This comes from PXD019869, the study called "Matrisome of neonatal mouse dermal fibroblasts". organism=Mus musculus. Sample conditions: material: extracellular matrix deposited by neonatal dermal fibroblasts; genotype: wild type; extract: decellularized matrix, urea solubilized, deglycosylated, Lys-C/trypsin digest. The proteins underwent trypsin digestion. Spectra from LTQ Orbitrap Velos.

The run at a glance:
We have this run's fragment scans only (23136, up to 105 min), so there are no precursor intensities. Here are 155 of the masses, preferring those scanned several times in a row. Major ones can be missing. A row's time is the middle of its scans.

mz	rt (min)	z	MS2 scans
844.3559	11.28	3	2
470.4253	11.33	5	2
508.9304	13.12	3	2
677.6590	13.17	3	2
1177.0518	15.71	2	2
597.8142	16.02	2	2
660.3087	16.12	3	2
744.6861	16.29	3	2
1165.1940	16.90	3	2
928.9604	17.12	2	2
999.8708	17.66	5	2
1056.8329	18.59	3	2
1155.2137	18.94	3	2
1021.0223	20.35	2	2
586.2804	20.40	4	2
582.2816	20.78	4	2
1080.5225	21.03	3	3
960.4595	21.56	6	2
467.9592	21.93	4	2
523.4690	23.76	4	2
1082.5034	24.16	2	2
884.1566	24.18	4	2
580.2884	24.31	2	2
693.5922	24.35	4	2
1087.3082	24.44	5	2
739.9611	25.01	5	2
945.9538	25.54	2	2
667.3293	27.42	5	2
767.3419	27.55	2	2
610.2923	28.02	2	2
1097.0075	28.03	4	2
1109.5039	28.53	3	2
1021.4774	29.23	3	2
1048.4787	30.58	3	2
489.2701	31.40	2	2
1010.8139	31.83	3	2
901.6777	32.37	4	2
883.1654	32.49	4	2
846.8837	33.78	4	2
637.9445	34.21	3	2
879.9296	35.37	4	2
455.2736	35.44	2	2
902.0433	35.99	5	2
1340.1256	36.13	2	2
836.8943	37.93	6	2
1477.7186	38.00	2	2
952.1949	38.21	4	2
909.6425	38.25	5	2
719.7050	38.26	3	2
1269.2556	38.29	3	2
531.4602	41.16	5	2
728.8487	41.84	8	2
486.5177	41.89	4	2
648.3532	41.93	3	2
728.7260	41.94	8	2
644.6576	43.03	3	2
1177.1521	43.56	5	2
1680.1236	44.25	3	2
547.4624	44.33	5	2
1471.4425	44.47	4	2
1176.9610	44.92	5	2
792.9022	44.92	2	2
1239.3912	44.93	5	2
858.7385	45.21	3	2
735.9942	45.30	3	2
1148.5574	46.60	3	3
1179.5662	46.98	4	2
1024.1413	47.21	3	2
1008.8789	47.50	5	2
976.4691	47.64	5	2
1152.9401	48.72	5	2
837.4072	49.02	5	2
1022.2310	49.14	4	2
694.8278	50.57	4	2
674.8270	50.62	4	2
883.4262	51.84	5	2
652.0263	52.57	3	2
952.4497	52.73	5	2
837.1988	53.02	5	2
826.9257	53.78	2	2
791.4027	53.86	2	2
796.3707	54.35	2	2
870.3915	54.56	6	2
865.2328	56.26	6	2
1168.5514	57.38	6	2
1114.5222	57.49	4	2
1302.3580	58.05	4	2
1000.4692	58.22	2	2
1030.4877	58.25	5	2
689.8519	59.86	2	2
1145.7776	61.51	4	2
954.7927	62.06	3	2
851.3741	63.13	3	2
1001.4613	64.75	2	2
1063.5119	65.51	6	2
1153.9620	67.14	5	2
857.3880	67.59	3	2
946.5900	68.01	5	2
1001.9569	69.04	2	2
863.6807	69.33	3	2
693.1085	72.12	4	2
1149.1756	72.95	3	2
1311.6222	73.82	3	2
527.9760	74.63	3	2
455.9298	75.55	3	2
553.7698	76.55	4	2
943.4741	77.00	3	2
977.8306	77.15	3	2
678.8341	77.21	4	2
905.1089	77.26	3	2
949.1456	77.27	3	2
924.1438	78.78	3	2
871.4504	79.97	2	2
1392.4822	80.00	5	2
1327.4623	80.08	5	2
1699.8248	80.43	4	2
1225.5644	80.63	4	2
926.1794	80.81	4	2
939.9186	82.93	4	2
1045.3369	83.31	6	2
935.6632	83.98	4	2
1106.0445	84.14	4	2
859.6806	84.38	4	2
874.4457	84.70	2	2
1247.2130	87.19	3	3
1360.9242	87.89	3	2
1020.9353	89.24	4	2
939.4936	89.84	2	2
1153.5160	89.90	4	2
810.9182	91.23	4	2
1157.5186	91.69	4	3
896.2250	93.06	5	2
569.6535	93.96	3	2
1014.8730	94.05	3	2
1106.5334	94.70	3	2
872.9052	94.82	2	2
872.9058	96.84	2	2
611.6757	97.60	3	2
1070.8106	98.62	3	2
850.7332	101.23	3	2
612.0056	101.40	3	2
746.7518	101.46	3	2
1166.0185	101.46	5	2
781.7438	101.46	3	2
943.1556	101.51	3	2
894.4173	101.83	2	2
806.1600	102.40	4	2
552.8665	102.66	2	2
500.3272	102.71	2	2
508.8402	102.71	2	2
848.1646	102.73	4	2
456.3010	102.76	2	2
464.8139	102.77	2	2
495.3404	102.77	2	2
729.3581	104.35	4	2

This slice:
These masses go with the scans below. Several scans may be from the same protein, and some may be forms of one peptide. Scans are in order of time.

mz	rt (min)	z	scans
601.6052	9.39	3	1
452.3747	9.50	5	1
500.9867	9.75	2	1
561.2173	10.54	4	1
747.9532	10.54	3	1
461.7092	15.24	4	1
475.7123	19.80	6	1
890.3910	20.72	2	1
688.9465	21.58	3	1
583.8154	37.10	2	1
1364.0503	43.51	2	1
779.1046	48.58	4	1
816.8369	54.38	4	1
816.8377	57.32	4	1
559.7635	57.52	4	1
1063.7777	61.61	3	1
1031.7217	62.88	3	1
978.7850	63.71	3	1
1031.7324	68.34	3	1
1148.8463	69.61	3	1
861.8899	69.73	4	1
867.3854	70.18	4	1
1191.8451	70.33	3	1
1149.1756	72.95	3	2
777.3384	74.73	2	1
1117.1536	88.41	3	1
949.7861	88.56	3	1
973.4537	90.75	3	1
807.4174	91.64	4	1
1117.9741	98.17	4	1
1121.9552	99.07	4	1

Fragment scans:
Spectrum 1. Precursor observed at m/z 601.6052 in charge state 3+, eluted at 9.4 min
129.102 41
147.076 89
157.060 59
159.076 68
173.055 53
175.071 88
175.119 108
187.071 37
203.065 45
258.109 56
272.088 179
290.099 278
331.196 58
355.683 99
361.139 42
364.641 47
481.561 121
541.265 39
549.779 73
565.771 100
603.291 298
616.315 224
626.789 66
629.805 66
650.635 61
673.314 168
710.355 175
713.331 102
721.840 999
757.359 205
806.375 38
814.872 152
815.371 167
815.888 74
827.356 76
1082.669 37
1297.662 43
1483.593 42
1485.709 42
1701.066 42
Annotated peaks: {"175.119": "y1", "616.315": "y6", "565.771": "y11^2", "673.314": "y13^2", "721.840": "y14^2", "757.359": "y15^2", "814.872": "y16^2", "175.071": "b2", "290.099": "b3", "361.139": "b4", "713.331": "y14-17^2", "157.060": "b2-18", "272.088": "b3-18", "147.076": "a2", "159.076": "internal DA-28", "173.055": "internal N[Deamidated]G", "187.071": "internal DA", "203.065": "internal SD", "815.371": "y16^2+i"}
Likeliest peptide: SSDAPSQGGERN[Deamidated]GAQQGR, probability 85%
From: Lysyl oxidase homolog 1 (Loxl1, P97873)

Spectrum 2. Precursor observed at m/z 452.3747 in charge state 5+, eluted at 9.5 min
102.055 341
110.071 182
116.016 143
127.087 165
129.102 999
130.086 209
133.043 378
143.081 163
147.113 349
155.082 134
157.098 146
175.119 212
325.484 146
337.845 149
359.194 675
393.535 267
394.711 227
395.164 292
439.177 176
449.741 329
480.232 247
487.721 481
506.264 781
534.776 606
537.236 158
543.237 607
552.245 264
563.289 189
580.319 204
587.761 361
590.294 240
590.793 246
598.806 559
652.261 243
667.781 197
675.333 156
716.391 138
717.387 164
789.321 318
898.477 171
Annotated peaks: {"147.113": "y1", "537.236": "y4", "652.261": "y5", "789.321": "y6", "395.164": "y6^2", "487.721": "y8^2", "325.484": "y8^3", "552.245": "y9^2", "587.761": "y10^2", "667.781": "y11^2", "129.102": "y1-18", "130.086": "y1-17", "359.194": "y3-18", "543.237": "y9-18^2", "102.055": "imm E", "110.071": "imm H", "133.043": "imm C(cam)"}
Likeliest peptide: M[Oxidation]C[Carbamidomethyl]KDEDEC[Carbamidomethyl]AEGKHDC[Carbamidomethyl]TEK, probability 90%
From: Fibrillin-1 (Fbn1, Q61554)

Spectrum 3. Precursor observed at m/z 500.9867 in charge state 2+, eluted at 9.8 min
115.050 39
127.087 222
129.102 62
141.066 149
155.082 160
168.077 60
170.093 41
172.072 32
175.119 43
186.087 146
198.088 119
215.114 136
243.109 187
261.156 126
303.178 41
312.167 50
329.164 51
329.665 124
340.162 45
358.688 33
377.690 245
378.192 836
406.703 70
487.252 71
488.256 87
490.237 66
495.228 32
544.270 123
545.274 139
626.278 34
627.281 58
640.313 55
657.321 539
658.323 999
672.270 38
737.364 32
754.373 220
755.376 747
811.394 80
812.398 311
Annotated peaks: nothing assigned
Likeliest peptide: no confident match

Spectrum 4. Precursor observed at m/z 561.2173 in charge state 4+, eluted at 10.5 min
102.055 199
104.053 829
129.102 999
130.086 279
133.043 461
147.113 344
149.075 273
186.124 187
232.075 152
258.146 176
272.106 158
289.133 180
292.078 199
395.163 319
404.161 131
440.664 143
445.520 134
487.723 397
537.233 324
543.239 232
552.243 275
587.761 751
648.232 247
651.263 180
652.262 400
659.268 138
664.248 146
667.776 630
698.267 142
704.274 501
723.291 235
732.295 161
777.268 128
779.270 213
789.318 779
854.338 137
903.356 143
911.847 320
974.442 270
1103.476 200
Relative to scan 2, the neutral mass is about 16.00 Da lighter. Recurring here: that scan's y4, y5, y6, y6^2, y8^2, y9^2, y10^2 and y11^2.
Annotated peaks: {"147.113": "y1", "537.233": "y4", "652.262": "y5", "789.318": "y6", "395.163": "y6^2", "974.442": "y8", "487.723": "y8^2", "1103.476": "y9", "552.243": "y9^2", "587.761": "y10^2", "667.776": "y11^2", "445.520": "y11^3", "732.295": "y12^2", "854.338": "y14^2", "911.847": "y15^2", "704.274": "y17^3", "292.078": "b2", "664.248": "b5", "779.270": "b6", "129.102": "y1-18", "130.086": "y1-17", "258.146": "y2-18", "543.239": "y9-18^2", "659.268": "y11-17^2", "723.291": "y12-18^2", "186.124": "internal GK", "232.075": "internal C[Carbamidomethyl]A", "289.133": "internal C[Carbamidomethyl]K", "404.161": "internal C[Carbamidomethyl]KD", "102.055": "imm E", "104.053": "imm M", "133.043": "imm C(cam)"}
Likeliest peptide: MC[Carbamidomethyl]KDEDEC[Carbamidomethyl]AEGKHDC[Carbamidomethyl]TEK, probability 99%
From: Fibrillin-1 (Fbn1, Q61554)

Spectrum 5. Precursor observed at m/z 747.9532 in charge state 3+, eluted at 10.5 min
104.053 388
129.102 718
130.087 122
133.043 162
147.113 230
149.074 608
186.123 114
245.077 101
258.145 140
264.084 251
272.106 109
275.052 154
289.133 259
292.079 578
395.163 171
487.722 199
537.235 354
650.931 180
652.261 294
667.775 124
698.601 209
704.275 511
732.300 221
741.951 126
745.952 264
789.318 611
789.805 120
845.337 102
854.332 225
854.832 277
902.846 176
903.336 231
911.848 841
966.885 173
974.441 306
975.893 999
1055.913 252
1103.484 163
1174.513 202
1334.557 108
Same neutral mass as scan 4, at another charge and at about the same time. The peaks in common include that scan's y8, y8^2, y9, y11^2, y12^2, y14^2, y15^2 and y17^3.
Annotated peaks: {"147.113": "y1", "537.235": "y4", "652.261": "y5", "789.318": "y6", "395.163": "y6^2", "974.441": "y8", "487.722": "y8^2", "1103.484": "y9", "1174.513": "y10", "1334.557": "y11", "667.775": "y11^2", "732.300": "y12^2", "789.805": "y13^2", "854.332": "y14^2", "911.848": "y15^2", "975.893": "y16^2", "650.931": "y16^3", "1055.913": "y17^2", "704.275": "y17^3", "292.079": "b2", "129.102": "y1-18", "130.087": "y1-17", "258.145": "y2-18", "845.337": "y14-18^2", "902.846": "y15-18^2", "903.336": "y15-17^2", "966.885": "y16-18^2", "264.084": "a2", "741.951": "precursor-18^3", "186.123": "internal GK", "245.077": "internal DE", "289.133": "internal C[Carbamidomethyl]K", "104.053": "imm M", "133.043": "imm C(cam)", "854.832": "y14^2+i"}
Likeliest peptide: MC[Carbamidomethyl]KDEDEC[Carbamidomethyl]AEGKHDC[Carbamidomethyl]TEK, probability 99%
From: Fibrillin-1 (Fbn1, Q61554)

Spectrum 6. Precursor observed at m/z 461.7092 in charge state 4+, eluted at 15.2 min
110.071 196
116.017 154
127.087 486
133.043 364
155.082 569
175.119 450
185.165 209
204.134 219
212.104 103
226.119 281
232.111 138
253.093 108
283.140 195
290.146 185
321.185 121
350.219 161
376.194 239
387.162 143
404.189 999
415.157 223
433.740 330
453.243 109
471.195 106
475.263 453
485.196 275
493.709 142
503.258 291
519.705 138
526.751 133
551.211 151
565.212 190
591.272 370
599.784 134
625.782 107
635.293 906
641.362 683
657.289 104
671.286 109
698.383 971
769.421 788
Annotated peaks: {"175.119": "y1", "290.146": "y2", "404.189": "y3", "503.258": "y4", "350.219": "b3", "526.751": "b9^2", "591.272": "b10^2", "671.286": "b11^2", "387.162": "y3-17", "185.165": "a2", "110.071": "imm H", "133.043": "imm C(cam)"}
Likeliest peptide: VIHDVC[Carbamidomethyl]RN[Deamidated]GEC[Carbamidomethyl]VNDR, probability 90%
From: Fibrillin-1 (Fbn1, Q61554)

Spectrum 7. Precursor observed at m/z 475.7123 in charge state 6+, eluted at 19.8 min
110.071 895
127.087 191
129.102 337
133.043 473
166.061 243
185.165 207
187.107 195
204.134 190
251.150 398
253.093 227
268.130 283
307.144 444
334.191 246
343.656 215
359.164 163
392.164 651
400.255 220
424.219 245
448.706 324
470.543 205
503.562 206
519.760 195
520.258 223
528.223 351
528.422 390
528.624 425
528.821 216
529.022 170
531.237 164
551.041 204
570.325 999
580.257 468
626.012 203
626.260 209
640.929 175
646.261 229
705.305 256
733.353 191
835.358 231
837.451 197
Annotated peaks: {"307.144": "y2", "580.257": "y4", "359.164": "y5^2", "705.305": "y11^2", "470.543": "y11^3", "503.562": "y12^3", "835.358": "b14^2", "129.102": "y1-18", "185.165": "a2", "531.237": "internal DVC[Carbamidomethyl]R", "110.071": "imm H", "133.043": "imm C(cam)"}
Likeliest peptide: VIHDVC[Carbamidomethyl]RN[Deamidated]GEC[Carbamidomethyl]VNDRGSYHC[Carbamidomethyl]IC[Carbamidomethyl]K, probability 75%
From: Fibrillin-1 (Fbn1, Q61554), if the peptide is right

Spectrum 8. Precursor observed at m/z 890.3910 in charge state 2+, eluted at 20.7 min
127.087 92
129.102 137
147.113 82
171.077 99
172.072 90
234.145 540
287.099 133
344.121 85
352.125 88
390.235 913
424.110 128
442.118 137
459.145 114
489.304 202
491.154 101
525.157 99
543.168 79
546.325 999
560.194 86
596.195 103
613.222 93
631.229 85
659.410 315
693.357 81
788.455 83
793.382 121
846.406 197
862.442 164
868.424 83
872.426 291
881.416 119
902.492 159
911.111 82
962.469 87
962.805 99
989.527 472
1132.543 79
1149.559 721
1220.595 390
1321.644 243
Annotated peaks: {"147.113": "y1", "234.145": "y2", "390.235": "y4", "489.304": "y5", "546.325": "y6", "659.410": "y7", "788.455": "y8", "902.492": "y9", "989.527": "y10", "1149.559": "y11", "1220.595": "y12", "1321.644": "y13", "287.099": "b3", "344.121": "b4", "459.145": "b5", "560.194": "b6", "631.229": "b7", "129.102": "y1-18", "442.118": "b5-17", "543.168": "b6-17", "613.222": "b7-18", "172.072": "internal NG", "491.154": "internal C[Carbamidomethyl]SNE"}
Likeliest peptide: GDNGDTAC[Carbamidomethyl]SNEIGVGVSK, probability 99%
From: Fibrillin-1 (Fbn1, Q61554)

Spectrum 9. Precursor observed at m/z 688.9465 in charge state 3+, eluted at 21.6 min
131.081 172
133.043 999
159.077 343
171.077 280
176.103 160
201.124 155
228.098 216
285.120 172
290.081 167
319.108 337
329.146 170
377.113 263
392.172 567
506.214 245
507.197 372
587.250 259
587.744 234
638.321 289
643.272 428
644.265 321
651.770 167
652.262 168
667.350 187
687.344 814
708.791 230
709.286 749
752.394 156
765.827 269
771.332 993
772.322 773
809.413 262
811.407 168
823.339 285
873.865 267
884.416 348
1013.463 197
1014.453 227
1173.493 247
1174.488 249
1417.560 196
Annotated peaks: {"392.172": "y3", "506.214": "y4", "643.272": "y5", "771.332": "y7", "884.416": "y8", "1013.463": "y9", "1173.493": "y10", "587.250": "y10^2", "651.770": "y11^2", "1417.560": "y12", "709.286": "y12^2", "765.827": "y13^2", "823.339": "y14^2", "873.865": "y15^2", "159.077": "b2", "319.108": "b3", "131.081": "a2", "290.081": "internal EC[Carbamidomethyl]", "377.113": "internal C[Carbamidomethyl]TD", "133.043": "imm C(cam)", "1174.488": "y10+i"}
Likeliest peptide: TGC[Carbamidomethyl]TDIN[Deamidated]EC[Carbamidomethyl]EIGAHNC[Carbamidomethyl]GR, probability 98%
From: Fibrillin-1 (Fbn1, Q61554)

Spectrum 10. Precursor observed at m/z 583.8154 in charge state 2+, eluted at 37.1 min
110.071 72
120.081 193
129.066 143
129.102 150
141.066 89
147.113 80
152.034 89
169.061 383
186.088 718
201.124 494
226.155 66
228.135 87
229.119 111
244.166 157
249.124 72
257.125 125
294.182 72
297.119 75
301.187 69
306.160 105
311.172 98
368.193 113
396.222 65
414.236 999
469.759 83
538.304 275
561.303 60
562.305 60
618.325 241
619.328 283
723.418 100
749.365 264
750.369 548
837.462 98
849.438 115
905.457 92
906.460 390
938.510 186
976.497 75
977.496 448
Annotated peaks: {"147.113": "y1", "294.182": "y2", "538.304": "y4", "723.418": "y6", "837.462": "y7", "938.510": "y8", "469.759": "y8^2", "229.119": "b2", "129.102": "y1-18", "306.160": "b6-18^2", "201.124": "a2", "120.081": "imm F"}
Likeliest peptide: DITNGKPFFK, probability 99%
From: Fibrillin-1 (Fbn1, Q61554)

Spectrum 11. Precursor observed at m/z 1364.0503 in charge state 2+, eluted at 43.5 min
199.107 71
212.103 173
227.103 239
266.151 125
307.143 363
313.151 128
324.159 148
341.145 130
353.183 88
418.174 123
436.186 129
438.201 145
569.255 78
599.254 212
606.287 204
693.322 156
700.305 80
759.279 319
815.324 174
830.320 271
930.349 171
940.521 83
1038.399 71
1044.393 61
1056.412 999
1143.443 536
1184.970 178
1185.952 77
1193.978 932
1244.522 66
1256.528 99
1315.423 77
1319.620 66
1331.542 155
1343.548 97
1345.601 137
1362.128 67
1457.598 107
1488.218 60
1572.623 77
Annotated peaks: {"307.143": "y2", "436.186": "y3", "599.254": "y4", "759.279": "y5", "830.320": "y6", "1056.412": "y8", "1143.443": "y9", "1256.528": "y10", "1343.548": "y11", "1457.598": "y12", "1572.623": "y13", "1193.978": "y21^2", "212.103": "b3", "341.145": "b4", "438.201": "b5", "606.287": "b7", "693.322": "b8", "418.174": "y3-18", "1038.399": "y8-18", "1184.970": "y21-18^2", "313.151": "a4", "199.107": "internal PE-28", "227.103": "internal PE", "266.151": "internal PPA", "353.183": "internal PPAS", "569.255": "internal PPASSE"}
Likeliest peptide: GGPEPPASSEMDDNSLSPEAC[Carbamidomethyl]YEC[Carbamidomethyl]K, probability 99%
From: Fibrillin-1 (Fbn1, Q61554)

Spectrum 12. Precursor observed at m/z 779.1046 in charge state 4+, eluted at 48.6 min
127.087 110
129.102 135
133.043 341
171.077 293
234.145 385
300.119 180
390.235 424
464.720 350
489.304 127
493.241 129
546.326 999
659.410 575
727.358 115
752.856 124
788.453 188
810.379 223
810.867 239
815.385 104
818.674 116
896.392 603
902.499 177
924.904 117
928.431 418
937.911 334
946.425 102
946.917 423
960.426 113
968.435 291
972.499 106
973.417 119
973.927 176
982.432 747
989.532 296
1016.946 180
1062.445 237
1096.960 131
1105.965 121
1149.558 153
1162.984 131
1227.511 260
Annotated peaks: {"234.145": "y2", "390.235": "y4", "489.304": "y5", "546.326": "y6", "659.410": "y7", "788.453": "y8", "902.499": "y9", "989.532": "y10", "1149.558": "y11", "752.856": "b13^2", "896.392": "b16^2", "946.917": "b17^2", "982.432": "b18^2", "1062.445": "b19^2", "1105.965": "b20^2", "1162.984": "b21^2", "1227.511": "b22^2", "818.674": "b22^3", "960.426": "b27^3", "129.102": "y1-18", "972.499": "y10-17", "937.911": "b17-18^2", "973.927": "b18-17^2", "1096.960": "b20-18^2", "133.043": "imm C(cam)"}
Likeliest peptide: SGNC[Carbamidomethyl]YLDIRPRGDN[Deamidated]GDTAC[Carbamidomethyl]SNEIGVGVSK with an M+1 precursor, probability 90%
From: Fibrillin-1 (Fbn1, Q61554)

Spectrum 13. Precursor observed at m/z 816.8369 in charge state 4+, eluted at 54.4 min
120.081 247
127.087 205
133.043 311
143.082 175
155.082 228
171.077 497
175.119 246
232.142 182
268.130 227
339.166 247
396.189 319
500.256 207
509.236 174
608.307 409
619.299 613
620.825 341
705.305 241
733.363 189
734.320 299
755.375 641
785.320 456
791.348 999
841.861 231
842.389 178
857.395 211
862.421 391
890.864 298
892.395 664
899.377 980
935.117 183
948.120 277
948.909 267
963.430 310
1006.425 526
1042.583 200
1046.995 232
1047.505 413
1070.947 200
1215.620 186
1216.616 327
Annotated peaks: {"175.119": "y1", "619.299": "y5", "734.320": "y6", "791.348": "y7", "892.395": "y8", "963.430": "y9", "705.305": "b12^2", "785.320": "b13^2", "841.861": "b14^2", "899.377": "b15^2", "948.909": "b16^2", "1006.425": "b17^2", "1070.947": "b18^2", "890.864": "b15-17^2", "133.043": "a1", "120.081": "imm F"}
Likeliest peptide: C[Carbamidomethyl]NHGFILSHNNDC[Carbamidomethyl]IDVDEC[Carbamidomethyl]ATGN[Deamidated]GNLC[Carbamidomethyl]R with an M+1 precursor, probability 90%
From: Fibrillin-1 (Fbn1, Q61554)

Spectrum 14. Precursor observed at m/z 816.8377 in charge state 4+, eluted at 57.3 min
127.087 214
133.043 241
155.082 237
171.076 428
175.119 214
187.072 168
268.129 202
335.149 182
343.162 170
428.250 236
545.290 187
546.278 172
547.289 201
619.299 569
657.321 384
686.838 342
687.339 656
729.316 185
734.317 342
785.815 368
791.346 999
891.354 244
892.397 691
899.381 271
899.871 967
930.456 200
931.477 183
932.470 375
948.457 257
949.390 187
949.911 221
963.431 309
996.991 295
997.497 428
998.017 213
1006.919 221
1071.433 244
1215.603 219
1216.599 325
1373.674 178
Annotated peaks: {"175.119": "y1", "335.149": "y2", "619.299": "y5", "734.317": "y6", "791.346": "y7", "892.397": "y8", "963.431": "y9", "729.316": "b6", "785.815": "b13^2", "899.871": "b15^2", "949.390": "b16^2", "1006.919": "b17^2", "1071.433": "b18^2", "891.354": "b15-17^2", "133.043": "a1"}
Likeliest peptide: C[Carbamidomethyl]NHGFILSHNN[Deamidated]DC[Carbamidomethyl]IDVDEC[Carbamidomethyl]ATGN[Deamidated]GNLC[Carbamidomethyl]R, probability 45%; C[Carbamidomethyl]NHGFILSHN[Deamidated]NDC[Carbamidomethyl]IDVDEC[Carbamidomethyl]ATGN[Deamidated]GNLC[Carbamidomethyl]R, probability 40%
Too few site-determining ions to place the modification firmly.
From: Fibrillin-1 (Fbn1, Q61554)

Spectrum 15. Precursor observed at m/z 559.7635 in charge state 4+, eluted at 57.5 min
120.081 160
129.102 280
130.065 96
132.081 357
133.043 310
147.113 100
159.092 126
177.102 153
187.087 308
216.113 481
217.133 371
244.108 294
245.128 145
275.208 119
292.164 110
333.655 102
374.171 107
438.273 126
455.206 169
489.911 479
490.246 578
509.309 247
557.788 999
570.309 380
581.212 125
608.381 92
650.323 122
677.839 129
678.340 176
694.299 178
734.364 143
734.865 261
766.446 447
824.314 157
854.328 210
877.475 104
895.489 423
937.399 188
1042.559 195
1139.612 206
Annotated peaks: {"147.113": "y1", "275.208": "y2", "438.273": "y3", "509.309": "y4", "608.381": "y5", "766.446": "y7", "895.489": "y8", "1042.559": "y9", "1139.612": "y10", "570.309": "y10^2", "650.323": "y11^2", "244.108": "b2", "824.314": "b7", "937.399": "b8", "129.102": "y1-18", "877.475": "y8-18", "216.113": "a2", "217.133": "internal PF-28", "245.128": "internal PF", "292.164": "internal YK", "374.171": "internal PFE", "120.081": "imm F", "133.043": "imm C(cam)", "159.092": "imm W"}
Likeliest peptide: GWGPHC[Carbamidomethyl]EIC[Carbamidomethyl]PFEGTVAYKK, probability 99%
From: Fibrillin-1 (Fbn1, Q61554)

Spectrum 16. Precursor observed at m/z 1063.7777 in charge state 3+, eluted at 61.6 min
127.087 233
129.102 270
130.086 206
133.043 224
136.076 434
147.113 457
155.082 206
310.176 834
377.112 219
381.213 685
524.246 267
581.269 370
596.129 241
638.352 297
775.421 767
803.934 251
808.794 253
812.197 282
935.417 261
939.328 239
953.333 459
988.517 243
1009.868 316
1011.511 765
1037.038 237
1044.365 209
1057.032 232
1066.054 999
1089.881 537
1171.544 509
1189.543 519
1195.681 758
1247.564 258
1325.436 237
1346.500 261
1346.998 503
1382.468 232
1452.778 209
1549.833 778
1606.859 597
Annotated peaks: {"147.113": "y1", "310.176": "y2", "381.213": "y3", "638.352": "y6", "1011.511": "y9", "1171.544": "y10", "1189.543": "y21^2", "377.112": "b3", "812.197": "b6", "1325.436": "b11", "1382.468": "b12", "808.794": "b14^2", "953.333": "b16^2", "1009.868": "b17^2", "1089.881": "b18^2", "129.102": "y1-18", "130.086": "y1-17", "1346.500": "b23-18^2", "1346.998": "b23-17^2", "127.087": "internal GP-28", "155.082": "internal GP", "596.129": "internal C[Carbamidomethyl]C[Carbamidomethyl]C[Carbamidomethyl]D", "133.043": "imm C(cam)", "136.076": "imm Y"}
Likeliest peptide: SEC[Carbamidomethyl]C[Carbamidomethyl]C[Carbamidomethyl]DGGRGWGPHC[Carbamidomethyl]EIC[Carbamidomethyl]PFEGTVAYK, probability 90%
From: Fibrillin-1 (Fbn1, Q61554)

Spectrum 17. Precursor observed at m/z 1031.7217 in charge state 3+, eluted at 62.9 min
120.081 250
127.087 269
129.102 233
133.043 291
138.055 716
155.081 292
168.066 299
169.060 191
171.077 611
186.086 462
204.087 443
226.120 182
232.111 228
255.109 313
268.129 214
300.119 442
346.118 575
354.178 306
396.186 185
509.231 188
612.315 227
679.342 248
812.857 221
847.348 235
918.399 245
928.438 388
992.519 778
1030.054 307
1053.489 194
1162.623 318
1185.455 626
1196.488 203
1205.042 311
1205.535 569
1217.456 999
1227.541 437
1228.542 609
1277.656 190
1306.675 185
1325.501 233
Annotated peaks: {"847.348": "y7", "1196.488": "y10", "1325.501": "y11", "1217.456": "y20^2", "186.086": "b2", "346.118": "b3", "129.102": "y1-18", "1185.455": "y20-64^2", "169.060": "b2-17", "120.081": "imm F", "133.043": "imm C(cam)"}
Likeliest peptide: GQC[Carbamidomethyl]VNTPGDFEC[Carbamidomethyl]KC[Carbamidomethyl]DEGYESGFM[Oxidation]MMK, probability 25%; GQC[Carbamidomethyl]VNTPGDFEC[Carbamidomethyl]KC[Carbamidomethyl]DEGYESGFMM[Oxidation]MK, probability 20%; GQC[Carbamidomethyl]VNTPGDFEC[Carbamidomethyl]KC[Carbamidomethyl]DEGYESGFMMM[Oxidation]K, probability 15%
Too few site-determining ions to place the modification firmly.
From: Fibrillin-1 (Fbn1, Q61554), if the peptide is right

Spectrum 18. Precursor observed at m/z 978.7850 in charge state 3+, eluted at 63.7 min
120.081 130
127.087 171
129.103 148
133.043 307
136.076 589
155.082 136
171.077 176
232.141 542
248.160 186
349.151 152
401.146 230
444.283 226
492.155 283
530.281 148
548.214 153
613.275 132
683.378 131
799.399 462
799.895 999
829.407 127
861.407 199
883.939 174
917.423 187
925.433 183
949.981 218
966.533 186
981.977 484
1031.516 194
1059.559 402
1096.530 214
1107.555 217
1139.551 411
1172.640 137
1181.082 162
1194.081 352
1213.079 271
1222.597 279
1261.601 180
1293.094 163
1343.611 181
Annotated peaks: {"248.160": "y2", "444.283": "y4", "1059.559": "y10", "530.281": "y10^2", "1172.640": "y11", "861.407": "y15^2", "925.433": "y16^2", "981.977": "y17^2", "1031.516": "y18^2", "1139.551": "y20^2", "1213.079": "y21^2", "1293.094": "y22^2", "129.103": "y1-18", "829.407": "y15-64^2", "949.981": "y17-64^2", "1107.555": "y20-64^2", "1181.082": "y21-64^2", "492.155": "b4-18", "120.081": "imm F", "133.043": "imm C(cam)", "136.076": "imm Y"}
Likeliest peptide: EGYC[Carbamidomethyl]FSEVLQNM[Oxidation]C[Carbamidomethyl]QIGSSNRNPVTK, probability 90%
From: Fibrillin-1 (Fbn1, Q61554)

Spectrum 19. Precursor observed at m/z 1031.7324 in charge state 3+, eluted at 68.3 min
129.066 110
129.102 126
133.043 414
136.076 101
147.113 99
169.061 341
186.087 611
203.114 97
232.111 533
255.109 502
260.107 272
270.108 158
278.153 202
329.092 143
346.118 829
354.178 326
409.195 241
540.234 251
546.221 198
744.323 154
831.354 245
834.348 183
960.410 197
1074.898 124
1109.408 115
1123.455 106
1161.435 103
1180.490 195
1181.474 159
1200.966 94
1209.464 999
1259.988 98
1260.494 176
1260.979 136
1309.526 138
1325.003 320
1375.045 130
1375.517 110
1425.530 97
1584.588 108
Annotated peaks: {"147.113": "y1", "278.153": "y2", "409.195": "y3", "540.234": "y4", "744.323": "y6", "831.354": "y7", "960.410": "y8", "1123.455": "y9", "1180.490": "y10", "1309.526": "y11", "1584.588": "y13", "1074.898": "y17^2", "1325.003": "y22^2", "186.087": "b2", "346.118": "b3", "129.102": "y1-18", "169.061": "b2-17", "329.092": "b3-17", "232.111": "internal C[Carbamidomethyl]V-28", "260.107": "internal C[Carbamidomethyl]V", "133.043": "imm C(cam)", "136.076": "imm Y"}
Likeliest peptide: GQC[Carbamidomethyl]VNTP[Oxidation]GDFEC[Carbamidomethyl]KC[Carbamidomethyl]DEGYESGFMMMK, probability 99%
From: Fibrillin-1 (Fbn1, Q61554)

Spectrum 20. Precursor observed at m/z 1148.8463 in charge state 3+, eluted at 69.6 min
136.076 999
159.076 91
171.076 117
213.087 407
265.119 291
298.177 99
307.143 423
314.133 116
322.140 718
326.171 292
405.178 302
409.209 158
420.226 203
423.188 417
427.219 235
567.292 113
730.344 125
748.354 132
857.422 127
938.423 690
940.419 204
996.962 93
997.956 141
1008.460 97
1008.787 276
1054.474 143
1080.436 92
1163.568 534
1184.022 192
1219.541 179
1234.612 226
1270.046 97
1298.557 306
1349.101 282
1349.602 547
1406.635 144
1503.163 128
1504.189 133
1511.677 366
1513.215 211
Annotated peaks: {"307.143": "y2", "420.226": "y3", "567.292": "y4", "938.423": "y7", "1163.568": "y9", "1234.612": "y10", "940.419": "y15^2", "996.962": "y16^2", "1054.474": "y17^2", "1184.022": "y19^2", "1219.541": "y20^2", "1270.046": "y21^2", "1298.557": "y22^2", "1349.101": "y23^2", "1511.677": "y26^2", "159.076": "b2", "322.140": "b3", "423.188": "b4", "748.354": "b7", "1503.163": "y26-17^2", "405.178": "b4-18", "730.344": "b7-18", "213.087": "internal PD", "265.119": "internal YT", "314.133": "internal TPD", "326.171": "internal PDI", "427.219": "internal TPDI", "136.076": "imm Y", "1349.602": "y23^2+i"}
Likeliest peptide: TGYTPDITGTAC[Carbamidomethyl]VDLNEC[Carbamidomethyl]NQAPKPC[Carbamidomethyl]NFIC[Carbamidomethyl]K, probability 99%
From: Fibrillin-1 (Fbn1, Q61554)

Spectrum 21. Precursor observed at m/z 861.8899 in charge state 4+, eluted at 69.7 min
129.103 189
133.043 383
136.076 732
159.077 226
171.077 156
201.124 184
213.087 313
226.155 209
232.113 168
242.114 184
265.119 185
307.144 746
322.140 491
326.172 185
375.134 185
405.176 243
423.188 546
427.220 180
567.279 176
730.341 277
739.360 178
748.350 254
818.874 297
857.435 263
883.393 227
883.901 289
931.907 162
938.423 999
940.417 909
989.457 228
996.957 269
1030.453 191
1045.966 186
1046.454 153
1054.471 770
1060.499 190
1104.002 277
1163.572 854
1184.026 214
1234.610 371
The same neutral mass as scan 20, in a different charge state and at about the same time. Recurring here: scan 20's y2, y7, y9, y10, y15^2, y16^2, y17^2 and y19^2.
Annotated peaks: {"307.144": "y2", "938.423": "y7", "1163.572": "y9", "1234.610": "y10", "818.874": "y13^2", "883.393": "y14^2", "940.417": "y15^2", "996.957": "y16^2", "1054.471": "y17^2", "1104.002": "y18^2", "1184.026": "y19^2", "159.077": "b2", "322.140": "b3", "423.188": "b4", "748.350": "b7", "129.103": "y1-18", "931.907": "y15-17^2", "1045.966": "y17-17^2", "405.176": "b4-18", "730.341": "b7-18", "989.457": "b10-18", "1060.499": "b11-18", "213.087": "internal PD", "226.155": "internal PK", "265.119": "internal YT", "326.172": "internal PDI", "375.134": "internal C[Carbamidomethyl]VD", "427.220": "internal TPDI", "133.043": "imm C(cam)", "136.076": "imm Y", "883.901": "y14^2+i"}
Likeliest peptide: TGYTPDITGTAC[Carbamidomethyl]VDLNEC[Carbamidomethyl]NQAPKPC[Carbamidomethyl]NFIC[Carbamidomethyl]K, probability 99%
From: Fibrillin-1 (Fbn1, Q61554)

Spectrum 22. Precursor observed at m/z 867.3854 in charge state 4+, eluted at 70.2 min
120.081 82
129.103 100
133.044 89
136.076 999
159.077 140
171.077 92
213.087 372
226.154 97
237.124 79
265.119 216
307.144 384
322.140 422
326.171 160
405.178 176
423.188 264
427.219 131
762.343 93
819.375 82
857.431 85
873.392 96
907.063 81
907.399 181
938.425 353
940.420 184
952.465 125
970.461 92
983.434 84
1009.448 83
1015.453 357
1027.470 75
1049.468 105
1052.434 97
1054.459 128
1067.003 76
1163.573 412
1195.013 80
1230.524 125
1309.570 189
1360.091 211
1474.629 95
Annotated peaks: {"307.144": "y2", "938.425": "y7", "1163.573": "y9", "940.420": "y15^2", "1195.013": "y19^2", "1230.524": "y20^2", "1309.570": "y22^2", "1360.091": "y23^2", "907.063": "y23^3", "1015.453": "y26^3", "159.077": "b2", "322.140": "b3", "423.188": "b4", "1474.629": "b14", "129.103": "y1-18", "405.178": "b4-18", "213.087": "internal PD", "226.154": "internal PK", "237.124": "internal YT-28", "265.119": "internal YT", "326.171": "internal PDI", "427.219": "internal TPDI", "120.081": "imm F", "133.044": "imm C(cam)", "136.076": "imm Y", "907.399": "y23^3+i"}
Likeliest peptide: TGYTPDITGTAC[Carbamidomethyl]VDLNEC[Carbamidomethyl]NQAPKPC[Carbamidomethyl]NFIC[Carbamidomethyl]K, carrying a sodium ion in place of a proton (+21.982 Da) at an undetermined site, probability 40%
From: Fibrillin-1 (Fbn1, Q61554), if the peptide is right

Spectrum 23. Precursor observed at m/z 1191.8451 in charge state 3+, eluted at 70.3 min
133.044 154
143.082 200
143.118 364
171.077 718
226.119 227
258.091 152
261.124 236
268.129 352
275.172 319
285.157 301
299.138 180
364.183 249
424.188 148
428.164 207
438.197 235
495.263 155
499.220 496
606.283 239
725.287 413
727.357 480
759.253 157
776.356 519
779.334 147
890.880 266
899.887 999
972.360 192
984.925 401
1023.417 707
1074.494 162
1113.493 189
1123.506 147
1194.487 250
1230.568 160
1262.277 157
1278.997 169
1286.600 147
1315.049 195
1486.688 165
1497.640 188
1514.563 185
Annotated peaks: nothing assigned
Likeliest peptide: no confident match

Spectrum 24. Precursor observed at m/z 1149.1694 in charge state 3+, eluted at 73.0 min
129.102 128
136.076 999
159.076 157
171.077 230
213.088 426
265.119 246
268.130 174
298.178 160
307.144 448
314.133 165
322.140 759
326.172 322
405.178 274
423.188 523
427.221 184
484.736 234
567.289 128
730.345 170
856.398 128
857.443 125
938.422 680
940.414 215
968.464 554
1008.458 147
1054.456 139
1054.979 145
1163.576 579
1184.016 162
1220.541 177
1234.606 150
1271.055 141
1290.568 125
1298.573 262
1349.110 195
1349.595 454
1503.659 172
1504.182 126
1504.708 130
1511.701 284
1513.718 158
Annotated peaks: {"307.144": "y2", "567.289": "y4", "938.422": "y7", "1163.576": "y9", "1234.606": "y10", "940.414": "y15^2", "1054.456": "y17^2", "1184.016": "y19^2", "1298.573": "y22^2", "1349.110": "y23^2", "1511.701": "y26^2", "159.076": "b2", "322.140": "b3", "423.188": "b4", "129.102": "y1-18", "405.178": "b4-18", "730.345": "b7-18", "1220.541": "b12-18", "213.088": "internal PD", "265.119": "internal YT", "314.133": "internal TPD", "326.172": "internal PDI", "427.221": "internal TPDI", "136.076": "imm Y"}
Likeliest peptide: TGYTPDITGTAC[Carbamidomethyl]VDLNEC[Carbamidomethyl]NQAPKPC[Carbamidomethyl]NFIC[Carbamidomethyl]K with an M+1 precursor, probability 65%
From: Fibrillin-1 (Fbn1, Q61554), if the peptide is right

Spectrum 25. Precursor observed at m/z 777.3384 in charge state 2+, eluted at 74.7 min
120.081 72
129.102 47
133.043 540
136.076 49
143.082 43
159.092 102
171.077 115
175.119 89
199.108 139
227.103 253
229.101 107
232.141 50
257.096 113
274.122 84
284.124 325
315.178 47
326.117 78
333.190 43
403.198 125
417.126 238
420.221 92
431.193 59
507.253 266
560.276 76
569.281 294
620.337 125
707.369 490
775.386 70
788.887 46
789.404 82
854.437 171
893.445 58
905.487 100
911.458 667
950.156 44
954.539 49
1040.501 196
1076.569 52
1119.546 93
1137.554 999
Annotated peaks: {"175.119": "y1", "232.141": "y2", "333.190": "y3", "420.221": "y4", "507.253": "y5", "620.337": "y6", "707.369": "y7", "854.437": "y8", "911.458": "y9", "1040.501": "y10", "1137.554": "y11", "569.281": "y11^2", "257.096": "b2", "417.126": "b3", "315.178": "y3-18", "403.198": "y4-17", "893.445": "y9-18", "1119.546": "y11-18", "560.276": "y11-18^2", "229.101": "a2", "199.108": "internal PE-28", "227.103": "internal PE", "274.122": "internal LC[Carbamidomethyl]", "284.124": "internal PEG", "431.193": "internal PEGF", "120.081": "imm F", "133.043": "imm C(cam)"}
Likeliest peptide: C[Pyro-carbamidomethyl]LC[Carbamidomethyl]PEGFSLSSTGR, probability 75%
From: Fibrillin-1 (Fbn1, Q61554), if the peptide is right

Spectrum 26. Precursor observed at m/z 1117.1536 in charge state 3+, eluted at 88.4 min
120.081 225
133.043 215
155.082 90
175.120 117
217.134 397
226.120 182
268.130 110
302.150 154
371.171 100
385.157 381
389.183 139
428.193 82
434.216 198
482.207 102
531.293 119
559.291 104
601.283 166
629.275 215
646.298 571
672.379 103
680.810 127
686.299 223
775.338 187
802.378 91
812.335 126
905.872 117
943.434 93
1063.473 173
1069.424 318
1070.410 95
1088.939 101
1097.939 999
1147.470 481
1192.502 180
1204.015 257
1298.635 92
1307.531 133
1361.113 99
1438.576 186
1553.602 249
Annotated peaks: {"175.120": "y1", "434.216": "y3", "646.298": "y5", "775.338": "y6", "1063.473": "y8", "1192.502": "y9", "1307.531": "y10", "1438.576": "y11", "1553.602": "y12", "905.872": "y15^2", "1069.424": "y18^2", "1097.939": "y19^2", "1147.470": "y20^2", "1204.015": "y21^2", "1361.113": "y25^2", "385.157": "b3", "482.207": "b4", "629.275": "b5", "686.299": "b6", "943.434": "b9", "1088.939": "y19-18^2", "812.335": "b8-18", "601.283": "a5", "155.082": "internal GP", "302.150": "internal PFG", "389.183": "internal PFGS", "559.291": "internal PFGSGI", "120.081": "imm F", "133.043": "imm C(cam)"}
Likeliest peptide: [Gln->pyro-Glu]-QIC[Carbamidomethyl]PFGSGIIVGPDDSAVDMDEC[Carbamidomethyl]KEPDVC[Carbamidomethyl]R, probability 99%
From: Fibrillin-1 (Fbn1, Q61554)

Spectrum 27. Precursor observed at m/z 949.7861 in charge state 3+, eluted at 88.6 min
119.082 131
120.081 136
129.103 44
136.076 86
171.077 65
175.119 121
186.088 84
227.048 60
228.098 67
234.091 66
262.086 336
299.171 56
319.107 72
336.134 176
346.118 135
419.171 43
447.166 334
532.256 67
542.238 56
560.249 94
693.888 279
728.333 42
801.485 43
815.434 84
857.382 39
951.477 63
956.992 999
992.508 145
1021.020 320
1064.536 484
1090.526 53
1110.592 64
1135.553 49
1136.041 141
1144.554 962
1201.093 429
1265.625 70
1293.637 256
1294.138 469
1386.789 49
Annotated peaks: {"175.119": "y1", "801.485": "y7", "693.888": "y12^2", "815.434": "y14^2", "956.992": "y17^2", "992.508": "y18^2", "1021.020": "y19^2", "1064.536": "y20^2", "1144.554": "y21^2", "1201.093": "y22^2", "1293.637": "y24^2", "262.086": "b2", "319.107": "b3", "447.166": "b4", "560.249": "b5", "1135.553": "y21-18^2", "1136.041": "y21-17^2", "542.238": "b5-18", "234.091": "a2", "419.171": "a4", "532.256": "a5", "186.088": "internal GQ", "299.171": "internal GQI", "346.118": "internal C[Carbamidomethyl]GQ", "1294.138": "y24^2+i"}
Likeliest peptide: TC[Carbamidomethyl]GQIC[Carbamidomethyl]SGAPGEQDSRVNEILSALER, probability 90%
From: EMILIN-1 (Emilin1, Q99K41)

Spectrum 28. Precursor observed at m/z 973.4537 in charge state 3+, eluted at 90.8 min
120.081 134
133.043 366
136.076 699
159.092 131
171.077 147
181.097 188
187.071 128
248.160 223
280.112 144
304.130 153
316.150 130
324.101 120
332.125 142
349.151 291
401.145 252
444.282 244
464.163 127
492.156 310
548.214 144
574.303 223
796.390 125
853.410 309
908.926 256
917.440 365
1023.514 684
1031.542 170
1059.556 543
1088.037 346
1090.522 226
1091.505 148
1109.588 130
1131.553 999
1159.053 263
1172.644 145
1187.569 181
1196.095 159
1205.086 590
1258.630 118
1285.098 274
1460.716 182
Relative to scan 18, the neutral mass is about 15.99 Da lighter. Recurring here: that scan's y2, y4, y10 and y11. Shifted by that mass, divided by the ion's charge: scan 18's y15^2 to 853.410, y16^2 to 917.440, y18^2 to 1023.514, y20^2 to 1131.553, y21^2 to 1205.086.
Annotated peaks: {"248.160": "y2", "444.282": "y4", "1059.556": "y10", "1172.644": "y11", "1460.716": "y13", "796.390": "y14^2", "853.410": "y15^2", "917.440": "y16^2", "1023.514": "y18^2", "1088.037": "y19^2", "1131.553": "y20^2", "1205.086": "y21^2", "1285.098": "y22^2", "187.071": "b2", "908.926": "y16-17^2", "332.125": "b3-18", "492.156": "b4-18", "316.150": "internal SEV", "324.101": "internal YC[Carbamidomethyl]", "120.081": "imm F", "133.043": "imm C(cam)", "136.076": "imm Y"}
Likeliest peptide: EGYC[Carbamidomethyl]FSEVLQNMC[Carbamidomethyl]QIGSSNRNPVTK, probability 90%
From: Fibrillin-1 (Fbn1, Q61554)

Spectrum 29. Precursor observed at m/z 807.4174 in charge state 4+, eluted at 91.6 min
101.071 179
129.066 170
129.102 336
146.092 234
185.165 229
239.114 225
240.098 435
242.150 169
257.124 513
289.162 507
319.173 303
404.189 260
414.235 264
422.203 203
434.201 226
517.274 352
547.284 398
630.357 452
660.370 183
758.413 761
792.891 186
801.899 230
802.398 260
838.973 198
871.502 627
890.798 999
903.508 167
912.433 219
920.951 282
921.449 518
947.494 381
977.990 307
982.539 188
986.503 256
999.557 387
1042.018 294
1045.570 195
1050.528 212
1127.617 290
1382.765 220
Annotated peaks: {"289.162": "y2", "404.189": "y3", "517.274": "y4", "630.357": "y5", "758.413": "y6", "871.502": "y7", "999.557": "y8", "1127.617": "y9", "257.124": "b2", "986.503": "b19^2", "1050.528": "b20^2", "982.539": "y8-17", "239.114": "b2-18", "240.098": "b2-17", "920.951": "b18-18^2", "921.449": "b18-17^2", "977.990": "b19-17^2", "1042.018": "b20-17^2", "101.071": "a1", "242.150": "internal IQ"}
Likeliest peptide: QQPADAAARPGVHETLSEIQQQLQLLDNR, probability 90%
From: EMILIN-1 (Emilin1, Q99K41)

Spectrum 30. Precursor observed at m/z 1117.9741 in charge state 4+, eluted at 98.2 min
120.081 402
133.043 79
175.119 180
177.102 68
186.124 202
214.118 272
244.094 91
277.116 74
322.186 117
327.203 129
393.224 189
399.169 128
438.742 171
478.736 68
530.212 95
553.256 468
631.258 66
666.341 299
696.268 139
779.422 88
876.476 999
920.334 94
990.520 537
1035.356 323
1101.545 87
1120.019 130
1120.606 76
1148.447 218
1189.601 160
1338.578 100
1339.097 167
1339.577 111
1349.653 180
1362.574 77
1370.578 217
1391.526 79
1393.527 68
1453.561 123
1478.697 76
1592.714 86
Annotated peaks: {"175.119": "y1", "322.186": "y2", "393.224": "y3", "553.256": "y4", "666.341": "y5", "779.422": "y6", "876.476": "y7", "438.742": "y7^2", "990.520": "y8", "1189.601": "y10", "1349.653": "y11", "1478.697": "y12", "1592.714": "y13", "1370.578": "y23^2", "214.118": "b2", "327.203": "b3", "1453.561": "b13", "1101.545": "y9-17", "1338.578": "y23-64^2", "186.124": "a2", "244.094": "internal NE", "277.116": "internal FE", "530.212": "internal PGPMM[Oxidation]", "631.258": "internal PGPMM[Oxidation]T", "120.081": "imm F", "133.043": "imm C(cam)"}
Likeliest peptide: NVIGGFEC[Carbamidomethyl]TC[Carbamidomethyl]EEGFEPGPMM[Oxidation]TC[Carbamidomethyl]EDINEC[Carbamidomethyl]AQNPLLC[Carbamidomethyl]AFR, probability 45%; NVIGGFEC[Carbamidomethyl]TC[Carbamidomethyl]EEGFEPGPM[Oxidation]MTC[Carbamidomethyl]EDINEC[Carbamidomethyl]AQNPLLC[Carbamidomethyl]AFR, probability 45%
Too few site-determining ions to place the modification firmly.
From: Fibrillin-1 (Fbn1, Q61554)

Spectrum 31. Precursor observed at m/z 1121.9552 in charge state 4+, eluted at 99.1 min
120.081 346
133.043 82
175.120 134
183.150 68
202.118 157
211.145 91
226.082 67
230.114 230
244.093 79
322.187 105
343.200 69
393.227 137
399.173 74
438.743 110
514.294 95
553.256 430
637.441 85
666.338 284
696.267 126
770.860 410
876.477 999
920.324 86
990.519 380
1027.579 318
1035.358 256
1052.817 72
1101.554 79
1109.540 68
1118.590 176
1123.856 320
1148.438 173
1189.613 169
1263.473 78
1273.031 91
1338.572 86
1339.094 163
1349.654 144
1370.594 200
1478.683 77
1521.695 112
Annotated peaks: {"175.120": "y1", "322.187": "y2", "393.227": "y3", "553.256": "y4", "666.338": "y5", "876.477": "y7", "438.743": "y7^2", "990.519": "y8", "1118.590": "y9", "1189.613": "y10", "1349.654": "y11", "1478.683": "y12", "1101.554": "y9-17", "183.150": "internal PL-28", "211.145": "internal PL", "226.082": "internal NE-18", "244.093": "internal NE", "399.173": "internal PGPM[Oxidation]", "120.081": "imm F", "133.043": "imm C(cam)"}
Likeliest peptide: NVIGGFEC[Carbamidomethyl]TC[Carbamidomethyl]EEGFEPGPM[Oxidation]M[Oxidation]TC[Carbamidomethyl]EDINEC[Carbamidomethyl]AQNPLLC[Carbamidomethyl]AFR, probability 80%
From: Fibrillin-1 (Fbn1, Q61554), if the peptide is right

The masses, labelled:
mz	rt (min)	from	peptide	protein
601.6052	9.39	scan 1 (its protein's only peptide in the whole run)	SSDAPSQGGERN[Deamidated]GAQQGR	Loxl1 (rests on one peptide)
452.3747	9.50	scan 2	M[Oxidation]C[Carbamidomethyl]KDEDEC[Carbamidomethyl]AEGKHDC[Carbamidomethyl]TEK	Fbn1
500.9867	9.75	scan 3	unlabelled	-
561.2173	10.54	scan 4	MC[Carbamidomethyl]KDEDEC[Carbamidomethyl]AEGKHDC[Carbamidomethyl]TEK	Fbn1
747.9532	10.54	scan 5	MC[Carbamidomethyl]KDEDEC[Carbamidomethyl]AEGKHDC[Carbamidomethyl]TEK	Fbn1
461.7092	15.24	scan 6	VIHDVC[Carbamidomethyl]RN[Deamidated]GEC[Carbamidomethyl]VNDR	Fbn1
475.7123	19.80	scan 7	VIHDVC[Carbamidomethyl]RN[Deamidated]GEC[Carbamidomethyl]VNDRGSYHC[Carbamidomethyl]IC[Carbamidomethyl]K (uncertain)	Fbn1, if the peptide is right
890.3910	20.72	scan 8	GDNGDTAC[Carbamidomethyl]SNEIGVGVSK	Fbn1
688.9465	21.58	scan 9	TGC[Carbamidomethyl]TDIN[Deamidated]EC[Carbamidomethyl]EIGAHNC[Carbamidomethyl]GR	Fbn1
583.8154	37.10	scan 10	DITNGKPFFK	Fbn1
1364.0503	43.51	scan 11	GGPEPPASSEMDDNSLSPEAC[Carbamidomethyl]YEC[Carbamidomethyl]K	Fbn1
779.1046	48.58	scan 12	SGNC[Carbamidomethyl]YLDIRPRGDN[Deamidated]GDTAC[Carbamidomethyl]SNEIGVGVSK with an M+1 precursor	Fbn1
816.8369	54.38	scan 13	C[Carbamidomethyl]NHGFILSHNNDC[Carbamidomethyl]IDVDEC[Carbamidomethyl]ATGN[Deamidated]GNLC[Carbamidomethyl]R with an M+1 precursor	Fbn1
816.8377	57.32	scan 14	C[Carbamidomethyl]NHGFILSHNN[Deamidated]DC[Carbamidomethyl]IDVDEC[Carbamidomethyl]ATGN[Deamidated]GNLC[Carbamidomethyl]R (site uncertain)	Fbn1
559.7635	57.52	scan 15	GWGPHC[Carbamidomethyl]EIC[Carbamidomethyl]PFEGTVAYKK	Fbn1
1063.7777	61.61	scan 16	SEC[Carbamidomethyl]C[Carbamidomethyl]C[Carbamidomethyl]DGGRGWGPHC[Carbamidomethyl]EIC[Carbamidomethyl]PFEGTVAYK	Fbn1
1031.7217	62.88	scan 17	GQC[Carbamidomethyl]VNTPGDFEC[Carbamidomethyl]KC[Carbamidomethyl]DEGYESGFM[Oxidation]MMK (only a guess)	Fbn1, if the peptide is right
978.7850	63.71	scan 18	EGYC[Carbamidomethyl]FSEVLQNM[Oxidation]C[Carbamidomethyl]QIGSSNRNPVTK	Fbn1
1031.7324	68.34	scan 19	GQC[Carbamidomethyl]VNTP[Oxidation]GDFEC[Carbamidomethyl]KC[Carbamidomethyl]DEGYESGFMMMK	Fbn1
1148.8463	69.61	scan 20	TGYTPDITGTAC[Carbamidomethyl]VDLNEC[Carbamidomethyl]NQAPKPC[Carbamidomethyl]NFIC[Carbamidomethyl]K	Fbn1
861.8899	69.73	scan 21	TGYTPDITGTAC[Carbamidomethyl]VDLNEC[Carbamidomethyl]NQAPKPC[Carbamidomethyl]NFIC[Carbamidomethyl]K	Fbn1
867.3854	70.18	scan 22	TGYTPDITGTAC[Carbamidomethyl]VDLNEC[Carbamidomethyl]NQAPKPC[Carbamidomethyl]NFIC[Carbamidomethyl]K plus a sodium ion in place of a proton (+21.982 Da), site not determined (only a guess)	Fbn1, if the peptide is right
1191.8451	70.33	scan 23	unlabelled	-
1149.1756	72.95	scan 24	TGYTPDITGTAC[Carbamidomethyl]VDLNEC[Carbamidomethyl]NQAPKPC[Carbamidomethyl]NFIC[Carbamidomethyl]K with an M+1 precursor (uncertain)	Fbn1, if the peptide is right
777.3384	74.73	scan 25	C[Pyro-carbamidomethyl]LC[Carbamidomethyl]PEGFSLSSTGR (uncertain)	Fbn1, if the peptide is right
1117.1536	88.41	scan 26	[Gln->pyro-Glu]-QIC[Carbamidomethyl]PFGSGIIVGPDDSAVDMDEC[Carbamidomethyl]KEPDVC[Carbamidomethyl]R	Fbn1
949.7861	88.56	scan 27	TC[Carbamidomethyl]GQIC[Carbamidomethyl]SGAPGEQDSRVNEILSALER	Emilin1
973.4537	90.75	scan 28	EGYC[Carbamidomethyl]FSEVLQNMC[Carbamidomethyl]QIGSSNRNPVTK	Fbn1
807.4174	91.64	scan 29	QQPADAAARPGVHETLSEIQQQLQLLDNR	Emilin1
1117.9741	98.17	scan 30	NVIGGFEC[Carbamidomethyl]TC[Carbamidomethyl]EEGFEPGPMM[Oxidation]TC[Carbamidomethyl]EDINEC[Carbamidomethyl]AQNPLLC[Carbamidomethyl]AFR (site uncertain)	Fbn1
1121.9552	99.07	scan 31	NVIGGFEC[Carbamidomethyl]TC[Carbamidomethyl]EEGFEPGPM[Oxidation]M[Oxidation]TC[Carbamidomethyl]EDINEC[Carbamidomethyl]AQNPLLC[Carbamidomethyl]AFR (uncertain)	Fbn1, if the peptide is right

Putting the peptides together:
- Scans 2, 4, 5, 6, 8, 9, 10, 11, 12, 13, 14, 15, 16, 18, 19, 20, 21, 26, 28 and 30: 15 peptides of Fibrillin-1 (Fbn1, Q61554). These scans cover residues 1020-1029, 1086-1111, 1320-1337, 1533-1561, 1918-1945, 2111-2140, 2185-2222, 2246-2263, 2338-2390, 2410-2424, 2433-2462 and 2697-2721 of its 2873 residues. Scans 7, 17, 22, 24, 25 and 31 may belong here too.
- Scans 27 and 29: 2 peptides of EMILIN-1 (Emilin1, Q99K41). These scans cover residues 224-252 and 478-503 of its 1017 residues.